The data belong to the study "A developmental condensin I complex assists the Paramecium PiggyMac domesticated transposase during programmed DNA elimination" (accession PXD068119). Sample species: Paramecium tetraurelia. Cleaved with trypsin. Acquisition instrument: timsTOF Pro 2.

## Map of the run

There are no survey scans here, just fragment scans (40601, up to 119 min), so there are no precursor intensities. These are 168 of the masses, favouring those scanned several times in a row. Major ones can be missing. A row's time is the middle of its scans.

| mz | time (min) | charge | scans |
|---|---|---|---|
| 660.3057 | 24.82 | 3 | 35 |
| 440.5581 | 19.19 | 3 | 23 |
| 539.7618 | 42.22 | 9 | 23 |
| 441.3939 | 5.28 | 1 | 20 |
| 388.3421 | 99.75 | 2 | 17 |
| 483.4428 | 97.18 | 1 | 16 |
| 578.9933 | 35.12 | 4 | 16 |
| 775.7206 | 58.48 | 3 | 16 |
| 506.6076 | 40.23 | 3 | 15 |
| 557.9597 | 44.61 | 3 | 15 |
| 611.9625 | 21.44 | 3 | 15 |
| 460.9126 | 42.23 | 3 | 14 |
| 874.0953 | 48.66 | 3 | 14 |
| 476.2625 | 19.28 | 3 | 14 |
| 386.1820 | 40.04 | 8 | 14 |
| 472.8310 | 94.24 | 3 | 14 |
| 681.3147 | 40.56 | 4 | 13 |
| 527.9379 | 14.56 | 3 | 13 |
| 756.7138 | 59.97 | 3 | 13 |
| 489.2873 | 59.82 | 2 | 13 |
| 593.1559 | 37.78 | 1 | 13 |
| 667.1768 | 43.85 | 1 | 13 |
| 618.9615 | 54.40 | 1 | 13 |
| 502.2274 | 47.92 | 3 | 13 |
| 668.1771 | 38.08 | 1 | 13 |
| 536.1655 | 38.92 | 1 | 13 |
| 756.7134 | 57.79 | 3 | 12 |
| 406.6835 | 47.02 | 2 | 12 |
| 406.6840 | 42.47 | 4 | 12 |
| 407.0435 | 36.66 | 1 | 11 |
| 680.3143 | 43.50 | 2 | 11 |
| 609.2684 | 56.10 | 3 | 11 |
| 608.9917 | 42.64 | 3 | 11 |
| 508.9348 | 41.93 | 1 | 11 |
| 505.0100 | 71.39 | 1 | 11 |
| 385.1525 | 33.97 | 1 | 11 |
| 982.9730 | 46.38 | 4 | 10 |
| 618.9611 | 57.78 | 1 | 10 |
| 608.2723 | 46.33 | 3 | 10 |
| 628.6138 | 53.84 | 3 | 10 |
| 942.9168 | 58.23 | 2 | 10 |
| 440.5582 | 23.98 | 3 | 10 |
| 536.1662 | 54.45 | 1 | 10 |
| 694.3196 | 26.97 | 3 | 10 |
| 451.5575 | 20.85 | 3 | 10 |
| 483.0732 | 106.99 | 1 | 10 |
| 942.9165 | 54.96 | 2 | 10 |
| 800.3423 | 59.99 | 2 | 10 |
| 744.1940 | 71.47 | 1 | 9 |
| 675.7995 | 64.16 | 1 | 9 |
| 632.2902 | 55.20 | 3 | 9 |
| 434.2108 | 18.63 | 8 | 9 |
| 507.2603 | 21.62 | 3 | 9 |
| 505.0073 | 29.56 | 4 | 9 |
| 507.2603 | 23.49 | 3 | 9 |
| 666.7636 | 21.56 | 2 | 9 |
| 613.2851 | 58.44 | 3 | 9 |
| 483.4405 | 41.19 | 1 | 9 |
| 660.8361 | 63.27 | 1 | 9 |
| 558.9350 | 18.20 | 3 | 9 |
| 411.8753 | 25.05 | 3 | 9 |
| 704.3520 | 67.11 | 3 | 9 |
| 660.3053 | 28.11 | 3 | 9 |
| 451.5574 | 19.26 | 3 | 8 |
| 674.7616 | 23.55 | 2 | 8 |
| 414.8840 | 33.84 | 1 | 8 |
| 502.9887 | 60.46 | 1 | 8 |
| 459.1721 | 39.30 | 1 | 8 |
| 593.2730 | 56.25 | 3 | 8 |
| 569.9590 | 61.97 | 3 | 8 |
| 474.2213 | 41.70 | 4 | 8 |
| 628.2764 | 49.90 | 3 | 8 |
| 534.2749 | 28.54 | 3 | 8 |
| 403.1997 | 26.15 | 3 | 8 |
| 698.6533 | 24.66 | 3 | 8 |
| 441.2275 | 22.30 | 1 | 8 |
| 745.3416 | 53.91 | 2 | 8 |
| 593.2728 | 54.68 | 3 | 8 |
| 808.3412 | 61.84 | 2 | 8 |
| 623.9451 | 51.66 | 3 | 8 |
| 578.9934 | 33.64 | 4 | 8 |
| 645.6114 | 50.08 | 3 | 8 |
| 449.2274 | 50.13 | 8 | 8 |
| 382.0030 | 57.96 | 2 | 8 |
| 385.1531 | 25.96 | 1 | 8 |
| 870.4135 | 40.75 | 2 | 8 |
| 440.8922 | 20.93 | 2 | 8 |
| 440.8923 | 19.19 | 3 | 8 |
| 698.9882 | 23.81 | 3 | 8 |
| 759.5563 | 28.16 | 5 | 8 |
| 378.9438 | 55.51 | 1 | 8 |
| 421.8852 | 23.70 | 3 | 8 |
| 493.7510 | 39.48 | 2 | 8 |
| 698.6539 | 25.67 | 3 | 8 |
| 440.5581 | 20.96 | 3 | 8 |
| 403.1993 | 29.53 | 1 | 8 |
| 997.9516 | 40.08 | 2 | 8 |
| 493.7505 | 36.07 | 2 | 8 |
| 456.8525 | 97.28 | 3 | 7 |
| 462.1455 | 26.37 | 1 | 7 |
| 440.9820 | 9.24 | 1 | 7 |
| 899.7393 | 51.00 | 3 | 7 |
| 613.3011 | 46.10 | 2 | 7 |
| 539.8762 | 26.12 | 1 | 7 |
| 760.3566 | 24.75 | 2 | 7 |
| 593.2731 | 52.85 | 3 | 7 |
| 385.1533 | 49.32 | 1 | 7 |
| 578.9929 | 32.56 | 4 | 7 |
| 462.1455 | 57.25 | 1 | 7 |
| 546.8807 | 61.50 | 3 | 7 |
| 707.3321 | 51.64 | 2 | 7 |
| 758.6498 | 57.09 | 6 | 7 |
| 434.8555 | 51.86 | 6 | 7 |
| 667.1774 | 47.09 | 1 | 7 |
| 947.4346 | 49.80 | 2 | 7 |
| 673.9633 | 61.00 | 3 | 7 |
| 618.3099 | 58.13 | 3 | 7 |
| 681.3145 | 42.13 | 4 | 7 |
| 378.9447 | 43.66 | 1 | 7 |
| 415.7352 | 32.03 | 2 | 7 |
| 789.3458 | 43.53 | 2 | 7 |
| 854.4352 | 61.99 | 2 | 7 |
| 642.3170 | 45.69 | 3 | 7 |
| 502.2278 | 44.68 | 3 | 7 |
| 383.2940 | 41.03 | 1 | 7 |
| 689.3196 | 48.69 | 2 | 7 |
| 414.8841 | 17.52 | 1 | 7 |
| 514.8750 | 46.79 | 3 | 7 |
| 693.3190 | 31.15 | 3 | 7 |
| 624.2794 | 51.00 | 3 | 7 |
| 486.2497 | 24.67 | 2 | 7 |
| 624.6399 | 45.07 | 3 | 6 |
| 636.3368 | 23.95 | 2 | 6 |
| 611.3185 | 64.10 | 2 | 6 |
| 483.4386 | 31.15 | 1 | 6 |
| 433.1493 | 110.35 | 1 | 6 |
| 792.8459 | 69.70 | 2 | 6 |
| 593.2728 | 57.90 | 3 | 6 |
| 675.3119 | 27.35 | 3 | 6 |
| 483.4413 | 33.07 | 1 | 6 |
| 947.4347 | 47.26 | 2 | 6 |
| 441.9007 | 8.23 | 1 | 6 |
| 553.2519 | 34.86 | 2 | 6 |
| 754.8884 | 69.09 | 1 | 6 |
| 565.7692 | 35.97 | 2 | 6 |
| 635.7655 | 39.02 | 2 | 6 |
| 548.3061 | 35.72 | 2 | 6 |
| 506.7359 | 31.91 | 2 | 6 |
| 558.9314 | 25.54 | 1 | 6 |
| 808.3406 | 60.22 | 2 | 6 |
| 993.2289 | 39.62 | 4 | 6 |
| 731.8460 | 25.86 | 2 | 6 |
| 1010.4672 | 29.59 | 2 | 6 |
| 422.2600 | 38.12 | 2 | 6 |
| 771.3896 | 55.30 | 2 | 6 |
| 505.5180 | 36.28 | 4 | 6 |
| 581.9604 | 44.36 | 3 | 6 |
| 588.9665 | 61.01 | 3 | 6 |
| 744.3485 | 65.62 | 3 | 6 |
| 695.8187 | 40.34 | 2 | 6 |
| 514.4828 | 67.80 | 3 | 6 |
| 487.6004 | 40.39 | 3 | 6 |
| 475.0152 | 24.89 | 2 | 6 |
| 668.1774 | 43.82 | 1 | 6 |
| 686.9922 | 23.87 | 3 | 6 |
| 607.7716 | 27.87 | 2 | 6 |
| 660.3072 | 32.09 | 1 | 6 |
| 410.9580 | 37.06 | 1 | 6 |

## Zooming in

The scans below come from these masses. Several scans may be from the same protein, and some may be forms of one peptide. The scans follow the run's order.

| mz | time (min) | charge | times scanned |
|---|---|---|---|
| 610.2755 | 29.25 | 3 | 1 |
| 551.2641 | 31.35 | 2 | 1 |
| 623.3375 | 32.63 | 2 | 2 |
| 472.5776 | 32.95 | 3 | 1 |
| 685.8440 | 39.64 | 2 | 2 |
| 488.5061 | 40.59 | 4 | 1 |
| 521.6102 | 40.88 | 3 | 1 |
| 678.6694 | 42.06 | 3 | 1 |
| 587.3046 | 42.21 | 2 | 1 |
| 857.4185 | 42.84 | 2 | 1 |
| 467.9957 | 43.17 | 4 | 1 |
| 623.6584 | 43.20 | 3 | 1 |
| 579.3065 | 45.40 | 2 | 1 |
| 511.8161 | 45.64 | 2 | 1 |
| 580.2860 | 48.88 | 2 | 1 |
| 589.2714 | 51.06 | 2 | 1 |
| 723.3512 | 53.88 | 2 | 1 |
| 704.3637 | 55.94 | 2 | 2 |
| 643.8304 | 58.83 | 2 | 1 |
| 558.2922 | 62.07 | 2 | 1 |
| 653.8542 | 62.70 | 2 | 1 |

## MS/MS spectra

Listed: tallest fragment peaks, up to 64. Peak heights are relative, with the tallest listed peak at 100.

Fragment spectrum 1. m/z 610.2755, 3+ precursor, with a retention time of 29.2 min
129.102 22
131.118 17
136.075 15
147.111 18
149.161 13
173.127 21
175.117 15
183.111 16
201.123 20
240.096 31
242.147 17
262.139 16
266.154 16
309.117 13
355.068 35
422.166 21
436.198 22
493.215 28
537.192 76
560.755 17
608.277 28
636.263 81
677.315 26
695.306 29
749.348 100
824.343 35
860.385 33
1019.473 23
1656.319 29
Peak annotations: 129.102 = y1-H2O | 147.111 = y1 | 173.127 = int LS-CO | 183.111 = int LS-H2O | 201.123 = int LS | 242.147 = int QL | 262.139 = y2 | 422.166 = y3 | 537.192 = y4 | 608.277 = b6 | 636.263 = y5 | 695.306 = b7 | 749.348 = y6 | 824.343 = b8 | 860.385 = y7-NH3
Sequence: GADHNLSEQQLVDC(+57.02)DK (99%)
From: cathepsin L (GSPATT00003840001, A0ECF4)

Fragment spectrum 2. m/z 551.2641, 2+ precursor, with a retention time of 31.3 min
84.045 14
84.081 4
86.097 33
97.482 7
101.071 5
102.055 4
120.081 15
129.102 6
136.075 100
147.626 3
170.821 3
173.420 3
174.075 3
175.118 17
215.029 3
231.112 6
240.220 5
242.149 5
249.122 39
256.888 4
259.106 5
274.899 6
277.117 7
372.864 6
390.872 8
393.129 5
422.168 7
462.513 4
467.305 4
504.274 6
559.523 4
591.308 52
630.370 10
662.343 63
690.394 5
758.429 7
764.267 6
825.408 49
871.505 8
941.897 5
Peak annotations: 84.045 = imm E-H2O | 102.055 = a1 | 120.081 = imm F | 136.075 = imm Y | 175.118 = y1 | 249.122 = a2 | 259.106 = b2-H2O | 277.117 = b2 | 422.168 = b3-H2O | 504.274 = y4 | 591.308 = y5 | 662.343 = y6 | 825.408 = y7
Sequence: EFYASETVR (99%)
From: Uncharacterized protein (GSPATT00022158001, A0E122)

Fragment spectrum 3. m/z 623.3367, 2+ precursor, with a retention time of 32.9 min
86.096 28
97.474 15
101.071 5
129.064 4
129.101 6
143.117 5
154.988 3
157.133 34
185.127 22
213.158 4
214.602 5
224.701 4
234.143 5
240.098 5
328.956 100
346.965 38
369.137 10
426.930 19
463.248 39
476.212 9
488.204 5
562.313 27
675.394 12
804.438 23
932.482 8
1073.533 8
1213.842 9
Peak annotations: 86.096 = imm L/I | 101.071 = imm Q | 129.101 = y1-H2O | 157.133 = a2 | 185.127 = b2 | 213.158 = int IV | 234.143 = y2 | 463.248 = y4 | 562.313 = y5 | 675.394 = y6 | 804.438 = y7
Sequence: ALEQEIVTQSK (99%)
From: EF-hand domain-containing protein (GSPATT00020938001, A0DW68)

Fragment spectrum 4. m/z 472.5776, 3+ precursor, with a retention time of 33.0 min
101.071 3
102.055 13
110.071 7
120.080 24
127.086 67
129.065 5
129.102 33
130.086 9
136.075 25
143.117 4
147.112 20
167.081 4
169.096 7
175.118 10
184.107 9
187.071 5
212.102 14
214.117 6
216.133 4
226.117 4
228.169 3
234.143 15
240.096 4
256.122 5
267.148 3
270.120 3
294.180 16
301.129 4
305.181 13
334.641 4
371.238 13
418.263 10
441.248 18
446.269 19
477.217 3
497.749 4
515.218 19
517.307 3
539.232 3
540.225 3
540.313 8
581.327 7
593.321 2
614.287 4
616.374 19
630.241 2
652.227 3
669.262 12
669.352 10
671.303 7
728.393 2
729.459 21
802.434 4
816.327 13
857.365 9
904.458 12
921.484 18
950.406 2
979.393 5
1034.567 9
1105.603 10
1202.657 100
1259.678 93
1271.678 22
Peak annotations: 102.055 = imm E | 175.118 = y1 | 446.269 = y4 | 477.217 = b10-NH3++ | 515.218 = b5 | 614.287 = b6 | 616.374 = y6 | 671.303 = b7 | 728.393 = y7-NH3 | 802.434 = y8 | 857.365 = b9
Sequence: RGDADVGEGISLAR (90%)
From: Profilin (GSPATT00015289001, A0DBH7)

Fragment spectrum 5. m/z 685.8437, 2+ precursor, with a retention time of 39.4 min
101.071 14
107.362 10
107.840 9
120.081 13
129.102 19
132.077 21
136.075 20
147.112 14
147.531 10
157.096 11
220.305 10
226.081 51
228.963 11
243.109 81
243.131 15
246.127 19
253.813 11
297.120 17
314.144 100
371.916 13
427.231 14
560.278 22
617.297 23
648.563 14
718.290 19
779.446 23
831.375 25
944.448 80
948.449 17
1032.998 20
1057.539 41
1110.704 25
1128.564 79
Peak annotations: 101.071 = imm Q | 129.102 = y1-H2O | 147.112 = y1 | 226.081 = b2-NH3 | 243.109 = b2 | 297.120 = b3-NH3 | 314.144 = b3 | 427.231 = b4 | 718.290 = y6 | 831.375 = y7 | 944.448 = y8 | 1057.539 = y9 | 1128.564 = y10
Sequence: NQAIIIDDDEPK (99%)
From: a variant or close relative of Poly(A) RNA polymerase mitochondrial-like central palm domain-containing protein (GSPATT00019202001, A0DPQ3)

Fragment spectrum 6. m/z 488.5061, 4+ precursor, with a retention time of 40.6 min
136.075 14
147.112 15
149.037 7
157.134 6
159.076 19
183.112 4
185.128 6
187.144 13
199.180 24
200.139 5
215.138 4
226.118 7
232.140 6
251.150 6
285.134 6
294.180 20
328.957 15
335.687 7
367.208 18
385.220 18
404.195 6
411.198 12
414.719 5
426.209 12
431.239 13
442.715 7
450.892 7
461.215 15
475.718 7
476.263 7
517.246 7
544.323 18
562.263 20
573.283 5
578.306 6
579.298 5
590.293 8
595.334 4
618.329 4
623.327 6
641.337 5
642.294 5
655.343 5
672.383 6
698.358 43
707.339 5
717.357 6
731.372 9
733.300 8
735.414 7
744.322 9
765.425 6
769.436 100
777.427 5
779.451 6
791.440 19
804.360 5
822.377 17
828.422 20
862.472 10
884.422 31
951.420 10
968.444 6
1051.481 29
Peak annotations: 147.112 = y1 | 187.144 = int TL-CO | 200.139 = a2 | 215.138 = int TL | 226.118 = int PQ | 232.140 = b4-H2O++ | 251.150 = int IH | 285.134 = int HF | 294.180 = y2 | 367.208 = b3-NH3 | 385.220 = y6++ | 411.198 = b7-H2O++ | 431.239 = y3 | 475.718 = b8-H2O++ | 476.263 = int PQIH | 544.323 = y4 | 578.306 = b5-NH3 | 595.334 = b5 | 623.327 = int PQIHF | 672.383 = y5 | 707.339 = b6-NH3 | 769.436 = y6 | 822.377 = b7-NH3 | 951.420 = b8-NH3 | 968.444 = b8 | 1051.481 = b9-H2O
Sequence: QVRPNEDETLPQIHFK (99%)
From: Uncharacterized protein (GSPATT00028121001, A0BEW9)

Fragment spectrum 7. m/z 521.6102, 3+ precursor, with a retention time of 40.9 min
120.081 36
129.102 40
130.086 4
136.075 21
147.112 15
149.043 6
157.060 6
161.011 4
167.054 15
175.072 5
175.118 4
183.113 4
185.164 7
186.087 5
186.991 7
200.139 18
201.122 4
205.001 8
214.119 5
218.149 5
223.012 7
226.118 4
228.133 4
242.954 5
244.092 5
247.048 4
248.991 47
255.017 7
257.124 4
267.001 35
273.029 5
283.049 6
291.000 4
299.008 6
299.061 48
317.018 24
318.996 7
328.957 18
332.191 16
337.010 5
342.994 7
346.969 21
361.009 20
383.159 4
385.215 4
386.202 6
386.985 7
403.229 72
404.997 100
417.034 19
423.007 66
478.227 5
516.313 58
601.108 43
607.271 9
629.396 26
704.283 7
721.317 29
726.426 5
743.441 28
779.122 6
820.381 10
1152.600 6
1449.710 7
Peak annotations: 120.081 = imm F | 129.102 = y1-H2O | 130.086 = y1-NH3 | 147.112 = y1 | 175.072 = a2 | 200.139 = y2-H2O | 201.122 = y2-NH3 | 218.149 = y2 | 257.124 = int ANA | 332.191 = y3 | 385.215 = y4-H2O | 386.202 = y4-NH3 | 403.229 = y4 | 478.227 = b4 | 516.313 = y5 | 607.271 = b5 | 629.396 = y6 | 704.283 = b6-NH3 | 721.317 = b6 | 743.441 = y7 | 820.381 = b7
Sequence: SDKFENVNLIANAK (99%)
From: Poly(A) RNA polymerase mitochondrial-like central palm domain-containing protein (GSPATT00019202001, A0DPQ3)

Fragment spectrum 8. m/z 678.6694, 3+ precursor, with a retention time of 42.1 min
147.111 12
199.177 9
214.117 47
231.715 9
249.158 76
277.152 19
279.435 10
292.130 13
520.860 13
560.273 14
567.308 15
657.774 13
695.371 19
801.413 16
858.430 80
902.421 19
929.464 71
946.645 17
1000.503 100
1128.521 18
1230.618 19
Peak annotations: 147.111 = y1 | 249.158 = a2 | 277.152 = b2 | 567.308 = y5 | 695.371 = y6 | 858.430 = y7 | 929.464 = y8 | 1000.503 = y9
Sequence: YIAANGSQTQAAYQYTGVK (90%)
From: cathepsin L (GSPATT00003840001, A0ECF4)

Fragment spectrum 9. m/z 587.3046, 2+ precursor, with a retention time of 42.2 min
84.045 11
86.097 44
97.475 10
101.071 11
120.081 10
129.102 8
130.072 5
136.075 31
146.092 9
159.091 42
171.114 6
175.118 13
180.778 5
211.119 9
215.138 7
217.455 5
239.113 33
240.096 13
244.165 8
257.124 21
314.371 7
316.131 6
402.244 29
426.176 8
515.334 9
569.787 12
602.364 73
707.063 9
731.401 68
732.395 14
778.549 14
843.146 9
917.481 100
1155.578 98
Peak annotations: 84.045 = imm E-H2O | 86.097 = imm L/I | 101.071 = a1 | 159.091 = imm W | 171.114 = int LG | 175.118 = y1 | 239.113 = b2-H2O | 240.096 = b2-NH3 | 257.124 = b2 | 316.131 = int WE | 402.244 = y4 | 426.176 = b3-NH3 | 515.334 = y5 | 602.364 = y6 | 731.401 = y7 | 917.481 = y8
Sequence: QQWESLGAVR (99%)
From: a variant or close relative of Uncharacterized protein (GSPATT00022158001, A0E122)

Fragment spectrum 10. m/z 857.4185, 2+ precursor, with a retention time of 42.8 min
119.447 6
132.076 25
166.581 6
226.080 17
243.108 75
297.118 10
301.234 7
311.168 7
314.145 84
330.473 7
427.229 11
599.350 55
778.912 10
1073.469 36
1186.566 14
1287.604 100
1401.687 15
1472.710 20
Peak annotations: 226.080 = b2-NH3 | 243.108 = b2 | 297.118 = b3-NH3 | 314.145 = b3 | 427.229 = b4 | 599.350 = y5 | 1073.469 = y9 | 1186.566 = y10 | 1287.604 = y11
Sequence: NQAITIDDDEPNIQK (90%)
From: Poly(A) RNA polymerase mitochondrial-like central palm domain-containing protein (GSPATT00019202001, A0DPQ3)

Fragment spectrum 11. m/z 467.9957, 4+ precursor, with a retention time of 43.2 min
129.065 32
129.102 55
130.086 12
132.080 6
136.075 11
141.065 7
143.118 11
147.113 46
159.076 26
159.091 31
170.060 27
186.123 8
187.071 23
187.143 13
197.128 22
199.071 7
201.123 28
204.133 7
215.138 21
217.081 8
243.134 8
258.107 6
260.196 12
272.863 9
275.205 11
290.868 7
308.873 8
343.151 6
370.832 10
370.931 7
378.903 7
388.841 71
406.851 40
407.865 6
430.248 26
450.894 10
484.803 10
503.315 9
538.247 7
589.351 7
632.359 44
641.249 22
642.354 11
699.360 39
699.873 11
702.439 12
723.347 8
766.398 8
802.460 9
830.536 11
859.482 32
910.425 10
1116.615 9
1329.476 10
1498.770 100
Peak annotations: 129.065 = b2 | 129.102 = y1-H2O | 130.086 = y1-NH3 | 147.113 = y1 | 258.107 = b3 | 260.196 = y2 | 589.351 = y5 | 699.360 = y12++ | 702.439 = y6 | 830.536 = y7 | 1498.770 = y13
Sequence: AGELTDDEAHKITEVIK (99%)
From: 40S ribosomal protein S18 (GSPATT00002962001, A0DY77)

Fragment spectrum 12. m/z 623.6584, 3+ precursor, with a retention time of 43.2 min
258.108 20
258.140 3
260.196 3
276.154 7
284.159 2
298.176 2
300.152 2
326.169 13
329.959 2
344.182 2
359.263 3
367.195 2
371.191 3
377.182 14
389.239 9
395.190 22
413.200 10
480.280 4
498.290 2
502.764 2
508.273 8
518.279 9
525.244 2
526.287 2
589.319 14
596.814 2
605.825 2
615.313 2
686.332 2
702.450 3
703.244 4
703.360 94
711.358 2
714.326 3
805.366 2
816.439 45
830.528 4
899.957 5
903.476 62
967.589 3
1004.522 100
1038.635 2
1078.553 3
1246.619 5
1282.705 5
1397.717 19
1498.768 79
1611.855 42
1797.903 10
The same neutral mass as scan 11, in a different charge state and at about the same time. Shared peaks include that scan's b3, y2, y7 and y13.
Peak annotations: 258.108 = b3 | 260.196 = y2 | 300.152 = int GEL | 359.263 = y3 | 371.191 = b4 | 830.528 = y7 | 967.589 = y8 | 1038.635 = y9 | 1282.705 = y11 | 1397.717 = y12 | 1498.768 = y13 | 1611.855 = y14 | 1797.903 = y16
Sequence: AGELTDDEAHKITEVIK (99%)
From: 40S ribosomal protein S18 (GSPATT00002962001, A0DY77)
Probable co-eluting peptide: ELTSINAELEK (2+), giving 276.154 = y2 | 344.182 = b3 | 389.239 = y3 | 518.279 = y4 | 589.319 = y5 | 703.360 = y6 | 816.439 = y7 | 903.476 = y8 | 1004.522 = y9

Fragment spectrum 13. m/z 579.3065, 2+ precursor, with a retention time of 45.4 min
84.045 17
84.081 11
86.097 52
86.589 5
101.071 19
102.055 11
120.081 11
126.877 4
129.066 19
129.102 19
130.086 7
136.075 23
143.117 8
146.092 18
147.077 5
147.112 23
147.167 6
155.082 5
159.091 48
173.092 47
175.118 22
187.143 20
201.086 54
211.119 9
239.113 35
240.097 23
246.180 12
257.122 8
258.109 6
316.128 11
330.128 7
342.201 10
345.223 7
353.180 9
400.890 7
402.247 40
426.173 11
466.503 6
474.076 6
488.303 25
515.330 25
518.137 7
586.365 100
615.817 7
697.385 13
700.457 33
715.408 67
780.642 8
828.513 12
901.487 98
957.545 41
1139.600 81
Peak annotations: 84.045 = imm E-H2O | 86.097 = imm L/I | 101.071 = a1 | 102.055 = imm E | 129.066 = int GA | 159.091 = imm W | 175.118 = y1 | 239.113 = b2-H2O | 240.097 = b2-NH3 | 257.122 = b2 | 316.128 = int WE | 345.223 = y3 | 402.247 = y4 | 426.173 = b3-NH3 | 515.330 = y5 | 586.365 = y6 | 715.408 = y7 | 901.487 = y8
Sequence: QQWEALGAVR (99%)
From: Uncharacterized protein (GSPATT00022158001, A0E122)
Probable co-eluting peptide: AEEQIVEIVK (2+), giving 147.112 = y1 | 201.086 = b2 | 246.180 = y2 | 330.128 = b3 | 488.303 = y4 | 700.457 = y6 | 828.513 = y7

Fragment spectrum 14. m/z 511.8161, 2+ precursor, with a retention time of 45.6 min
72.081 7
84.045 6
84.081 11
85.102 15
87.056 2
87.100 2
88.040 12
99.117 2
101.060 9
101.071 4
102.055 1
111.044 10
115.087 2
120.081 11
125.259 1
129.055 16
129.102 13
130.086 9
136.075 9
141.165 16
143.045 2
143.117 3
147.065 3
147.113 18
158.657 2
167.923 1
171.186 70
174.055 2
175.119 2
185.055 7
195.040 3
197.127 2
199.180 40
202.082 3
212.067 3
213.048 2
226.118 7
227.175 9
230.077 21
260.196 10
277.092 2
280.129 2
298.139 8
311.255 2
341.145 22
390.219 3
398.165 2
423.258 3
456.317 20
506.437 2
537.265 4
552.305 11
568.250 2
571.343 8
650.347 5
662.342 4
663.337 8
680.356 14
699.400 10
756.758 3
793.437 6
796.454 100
Peak annotations: 72.081 = imm V | 84.045 = imm Q-NH3 | 84.081 = imm K-NH3 | 88.040 = imm D | 101.071 = imm Q | 129.102 = y1-H2O | 130.086 = y1-NH3 | 147.113 = y1 | 199.180 = a2 | 227.175 = b2 | 260.196 = y2 | 341.145 = int PQD | 390.219 = y7-NH3++ | 456.317 = y4 | 537.265 = int PQDPV | 571.343 = y5 | 650.347 = int PQDPVL | 699.400 = y6 | 796.454 = y7
Sequence: LLPQDPVLK (99%)
From: Maleylacetoacetate isomerase (GSPATT00012005001, A0D086)

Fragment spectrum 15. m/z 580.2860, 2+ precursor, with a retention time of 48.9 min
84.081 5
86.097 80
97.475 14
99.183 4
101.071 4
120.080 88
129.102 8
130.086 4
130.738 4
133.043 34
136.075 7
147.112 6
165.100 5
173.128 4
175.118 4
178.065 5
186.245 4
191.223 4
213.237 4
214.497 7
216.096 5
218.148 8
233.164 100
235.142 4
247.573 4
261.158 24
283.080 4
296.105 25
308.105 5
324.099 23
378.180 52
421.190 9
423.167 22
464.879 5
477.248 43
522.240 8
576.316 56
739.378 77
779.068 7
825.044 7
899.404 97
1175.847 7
Peak annotations: 84.081 = imm K-NH3 | 86.097 = imm L/I | 120.080 = imm F | 129.102 = y1-H2O | 130.086 = y1-NH3 | 133.043 = imm C(cam) | 136.075 = imm Y | 147.112 = y1 | 218.148 = y2 | 233.164 = a2 | 261.158 = b2 | 296.105 = int C(+57.02)Y-CO | 308.105 = int FC(+57.02) | 324.099 = int C(+57.02)Y | 378.180 = y3 | 421.190 = b3 | 423.167 = int C(+57.02)YV | 477.248 = y4 | 522.240 = int C(+57.02)YVV | 576.316 = y5 | 739.378 = y6 | 899.404 = y7
Sequence: LFC(+57.02)YVVC(+57.02)AK (99%)
From: Uncharacterized protein (GSPATT00028121001, A0BEW9)

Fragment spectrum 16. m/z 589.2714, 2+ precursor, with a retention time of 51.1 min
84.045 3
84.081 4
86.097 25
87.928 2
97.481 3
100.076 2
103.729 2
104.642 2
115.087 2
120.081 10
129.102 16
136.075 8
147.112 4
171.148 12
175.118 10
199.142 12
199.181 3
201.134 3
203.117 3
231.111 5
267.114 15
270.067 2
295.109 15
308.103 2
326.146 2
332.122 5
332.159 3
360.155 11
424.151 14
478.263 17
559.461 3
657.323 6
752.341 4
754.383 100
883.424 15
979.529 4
Peak annotations: 84.045 = imm E-H2O | 120.081 = imm F | 136.075 = imm Y | 175.118 = y1 | 231.111 = b2-CH4SO | 267.114 = a2 | 295.109 = b2 | 360.155 = b3-CH4SO | 424.151 = b3 | 754.383 = y6 | 883.424 = y7
Sequence: M(+15.99)FEPYTAFR (98%)
From: EF-hand domain-containing protein (GSPATT00020938001, A0DW68)

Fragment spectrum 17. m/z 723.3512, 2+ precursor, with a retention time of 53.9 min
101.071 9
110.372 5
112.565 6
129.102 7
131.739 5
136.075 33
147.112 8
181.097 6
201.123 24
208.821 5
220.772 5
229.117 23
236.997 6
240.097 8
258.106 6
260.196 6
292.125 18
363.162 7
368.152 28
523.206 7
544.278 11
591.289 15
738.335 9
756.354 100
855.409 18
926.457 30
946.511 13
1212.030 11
Peak annotations: 101.071 = imm Q | 129.102 = y1-H2O | 136.075 = imm Y | 147.112 = y1 | 201.123 = a2 | 229.117 = b2 | 544.278 = y4 | 756.354 = y6 | 926.457 = y8
Sequence: VEYQAVPDFYSK (99%)
From: Uncharacterized protein (GSPATT00016986001, A0DHT2)

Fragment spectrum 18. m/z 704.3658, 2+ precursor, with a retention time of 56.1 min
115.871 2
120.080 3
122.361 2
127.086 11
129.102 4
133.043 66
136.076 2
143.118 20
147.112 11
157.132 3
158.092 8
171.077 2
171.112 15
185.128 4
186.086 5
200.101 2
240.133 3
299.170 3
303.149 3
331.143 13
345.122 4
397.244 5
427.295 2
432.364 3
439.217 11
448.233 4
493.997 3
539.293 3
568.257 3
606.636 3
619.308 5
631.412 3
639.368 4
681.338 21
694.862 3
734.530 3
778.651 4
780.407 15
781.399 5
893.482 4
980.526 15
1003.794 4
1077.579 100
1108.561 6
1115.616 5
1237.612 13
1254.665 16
Peak annotations: 129.102 = y1-H2O | 133.043 = imm C(cam) | 136.076 = imm Y | 143.118 = a2 | 147.112 = y1 | 171.112 = b2 | 303.149 = a3 | 331.143 = b3 | 345.122 = int C(+57.02)PS | 397.244 = int PSLV | 439.217 = y3 | 539.293 = y9++ | 568.257 = y4 | 619.308 = y10++ | 639.368 = int PSLVLE | 681.338 = y5 | 780.407 = y6 | 893.482 = y7 | 980.526 = y8 | 1077.579 = y9 | 1237.612 = y10
Sequence: AVC(+57.02)PSLVLEYEK (99%)
From: Uncharacterized protein (GSPATT00028121001, A0BEW9)

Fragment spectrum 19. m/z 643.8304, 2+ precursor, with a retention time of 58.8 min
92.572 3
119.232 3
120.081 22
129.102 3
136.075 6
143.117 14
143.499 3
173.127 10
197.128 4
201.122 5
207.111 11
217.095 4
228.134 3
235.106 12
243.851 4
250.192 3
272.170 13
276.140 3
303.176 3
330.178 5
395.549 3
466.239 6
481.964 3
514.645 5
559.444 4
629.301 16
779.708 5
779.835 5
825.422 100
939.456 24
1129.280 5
Peak annotations: 120.081 = imm F | 136.075 = imm Y | 173.127 = int SL-CO | 197.128 = int PV | 201.122 = int SL | 207.111 = a2 | 217.095 = b2-H2O | 228.134 = int LN | 235.106 = b2 | 303.176 = y3 | 330.178 = b3-H2O | 466.239 = y4 | 629.301 = y5 | 825.422 = y7 | 939.456 = y8
Sequence: FSLNPVYYGAR (99%)
From: Uncharacterized protein (GSPATT00016986001, A0DHT2)

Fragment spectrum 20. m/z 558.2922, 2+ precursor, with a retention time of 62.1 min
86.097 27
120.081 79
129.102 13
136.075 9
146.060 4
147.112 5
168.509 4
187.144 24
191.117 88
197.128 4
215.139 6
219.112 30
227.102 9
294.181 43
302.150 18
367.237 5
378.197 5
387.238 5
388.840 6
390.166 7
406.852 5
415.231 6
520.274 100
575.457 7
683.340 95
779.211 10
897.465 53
Peak annotations: 86.097 = imm L/I | 120.081 = imm F | 129.102 = y1-H2O | 136.075 = imm Y | 147.112 = y1 | 187.144 = int TI-CO | 191.117 = a2 | 197.128 = int TI-H2O | 215.139 = int TI | 219.112 = b2 | 227.102 = int PE | 294.181 = y2 | 302.150 = b3-H2O | 390.166 = int YPE | 415.231 = b4-H2O | 520.274 = y4 | 683.340 = y5 | 897.465 = y7
Sequence: AFTIYPEFK (99%)
From: Poly(A) RNA polymerase mitochondrial-like central palm domain-containing protein (GSPATT00019202001, A0DPQ3)

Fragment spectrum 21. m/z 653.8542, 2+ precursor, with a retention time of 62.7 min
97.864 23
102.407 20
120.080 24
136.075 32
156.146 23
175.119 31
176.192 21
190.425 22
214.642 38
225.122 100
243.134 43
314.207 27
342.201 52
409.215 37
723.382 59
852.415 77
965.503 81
Peak annotations: 120.080 = imm F | 175.119 = y1 | 225.122 = b2-H2O | 243.134 = b2 | 314.207 = a3 | 342.201 = b3 | 409.215 = y3 | 723.382 = y6 | 852.415 = y7 | 965.503 = y8
Sequence: (+42.01)-SLVLEKADSFR (99%)
From: 40S ribosomal protein S18 (GSPATT00002962001, A0DY77)

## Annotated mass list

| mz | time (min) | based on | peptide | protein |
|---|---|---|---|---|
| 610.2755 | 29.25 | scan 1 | GADHNLSEQQLVDC(+57.02)DK | cathepsin L (A0ECF4) |
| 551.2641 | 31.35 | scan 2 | EFYASETVR | Uncharacterized protein (A0E122) |
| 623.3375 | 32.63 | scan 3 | ALEQEIVTQSK | EF-hand domain-containing protein (A0DW68) |
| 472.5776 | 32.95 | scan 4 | RGDADVGEGISLAR | Profilin (A0DBH7) |
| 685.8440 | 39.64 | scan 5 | NQAIIIDDDEPK | a variant or close relative of Poly(A) RNA polymerase mitochondrial-like central palm domain-containing protein (A0DPQ3) |
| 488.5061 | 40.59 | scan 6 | QVRPNEDETLPQIHFK | Uncharacterized protein (A0BEW9) |
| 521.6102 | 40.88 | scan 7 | SDKFENVNLIANAK | Poly(A) RNA polymerase mitochondrial-like central palm domain-containing protein (A0DPQ3) |
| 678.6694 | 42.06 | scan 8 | YIAANGSQTQAAYQYTGVK | cathepsin L (A0ECF4) |
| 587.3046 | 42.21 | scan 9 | QQWESLGAVR | a variant or close relative of Uncharacterized protein (A0E122) |
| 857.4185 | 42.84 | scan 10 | NQAITIDDDEPNIQK | Poly(A) RNA polymerase mitochondrial-like central palm domain-containing protein (A0DPQ3) |
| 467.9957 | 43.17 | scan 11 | AGELTDDEAHKITEVIK | 40S ribosomal protein S18 (A0DY77) |
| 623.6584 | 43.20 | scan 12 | AGELTDDEAHKITEVIK | 40S ribosomal protein S18 (A0DY77) |
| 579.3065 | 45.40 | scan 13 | QQWEALGAVR | Uncharacterized protein (A0E122) |
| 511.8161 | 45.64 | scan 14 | LLPQDPVLK | Maleylacetoacetate isomerase (A0D086) |
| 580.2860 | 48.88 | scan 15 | LFC(+57.02)YVVC(+57.02)AK | Uncharacterized protein (A0BEW9) |
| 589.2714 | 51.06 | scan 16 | M(+15.99)FEPYTAFR | EF-hand domain-containing protein (A0DW68) |
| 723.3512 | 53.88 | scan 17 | VEYQAVPDFYSK | Uncharacterized protein (A0DHT2) |
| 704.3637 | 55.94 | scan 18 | AVC(+57.02)PSLVLEYEK | Uncharacterized protein (A0BEW9) |
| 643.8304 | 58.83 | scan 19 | FSLNPVYYGAR | Uncharacterized protein (A0DHT2) |
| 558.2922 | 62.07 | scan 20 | AFTIYPEFK | Poly(A) RNA polymerase mitochondrial-like central palm domain-containing protein (A0DPQ3) |
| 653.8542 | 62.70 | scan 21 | (+42.01)-SLVLEKADSFR | 40S ribosomal protein S18 (A0DY77) |

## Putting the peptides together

- Scans 1 and 8: 2 peptides of cathepsin L (GSPATT00003840001, A0ECF4). These scans cover residues 155-170 and 186-204 of its 309 residues.
- Scans 2, 9 and 13: 3 peptides of Uncharacterized protein (GSPATT00022158001, A0E122) or of its close relatives.
- Scans 3 and 16: 2 peptides of EF-hand domain-containing protein (GSPATT00020938001, A0DW68). These scans cover residues 37-45 and 514-524 of its 538 residues.
- Scans 5, 7, 10 and 20: 4 peptides of Poly(A) RNA polymerase mitochondrial-like central palm domain-containing protein (GSPATT00019202001, A0DPQ3) or of its close relatives.
- Scans 6, 15 and 18: 3 peptides of Uncharacterized protein (GSPATT00028121001, A0BEW9). These scans cover residues 206-221, 538-549 and 555-563 of its 831 residues.
- Scans 11, 12 and 21: 2 peptides of 40S ribosomal protein S18 (GSPATT00002962001, A0DY77). These scans cover residues 2-12 and 58-74 of its 155 residues.
- Scans 17 and 19: 2 peptides of Uncharacterized protein (GSPATT00016986001, A0DHT2). These scans cover residues 21-31 and 67-78 of its 94 residues.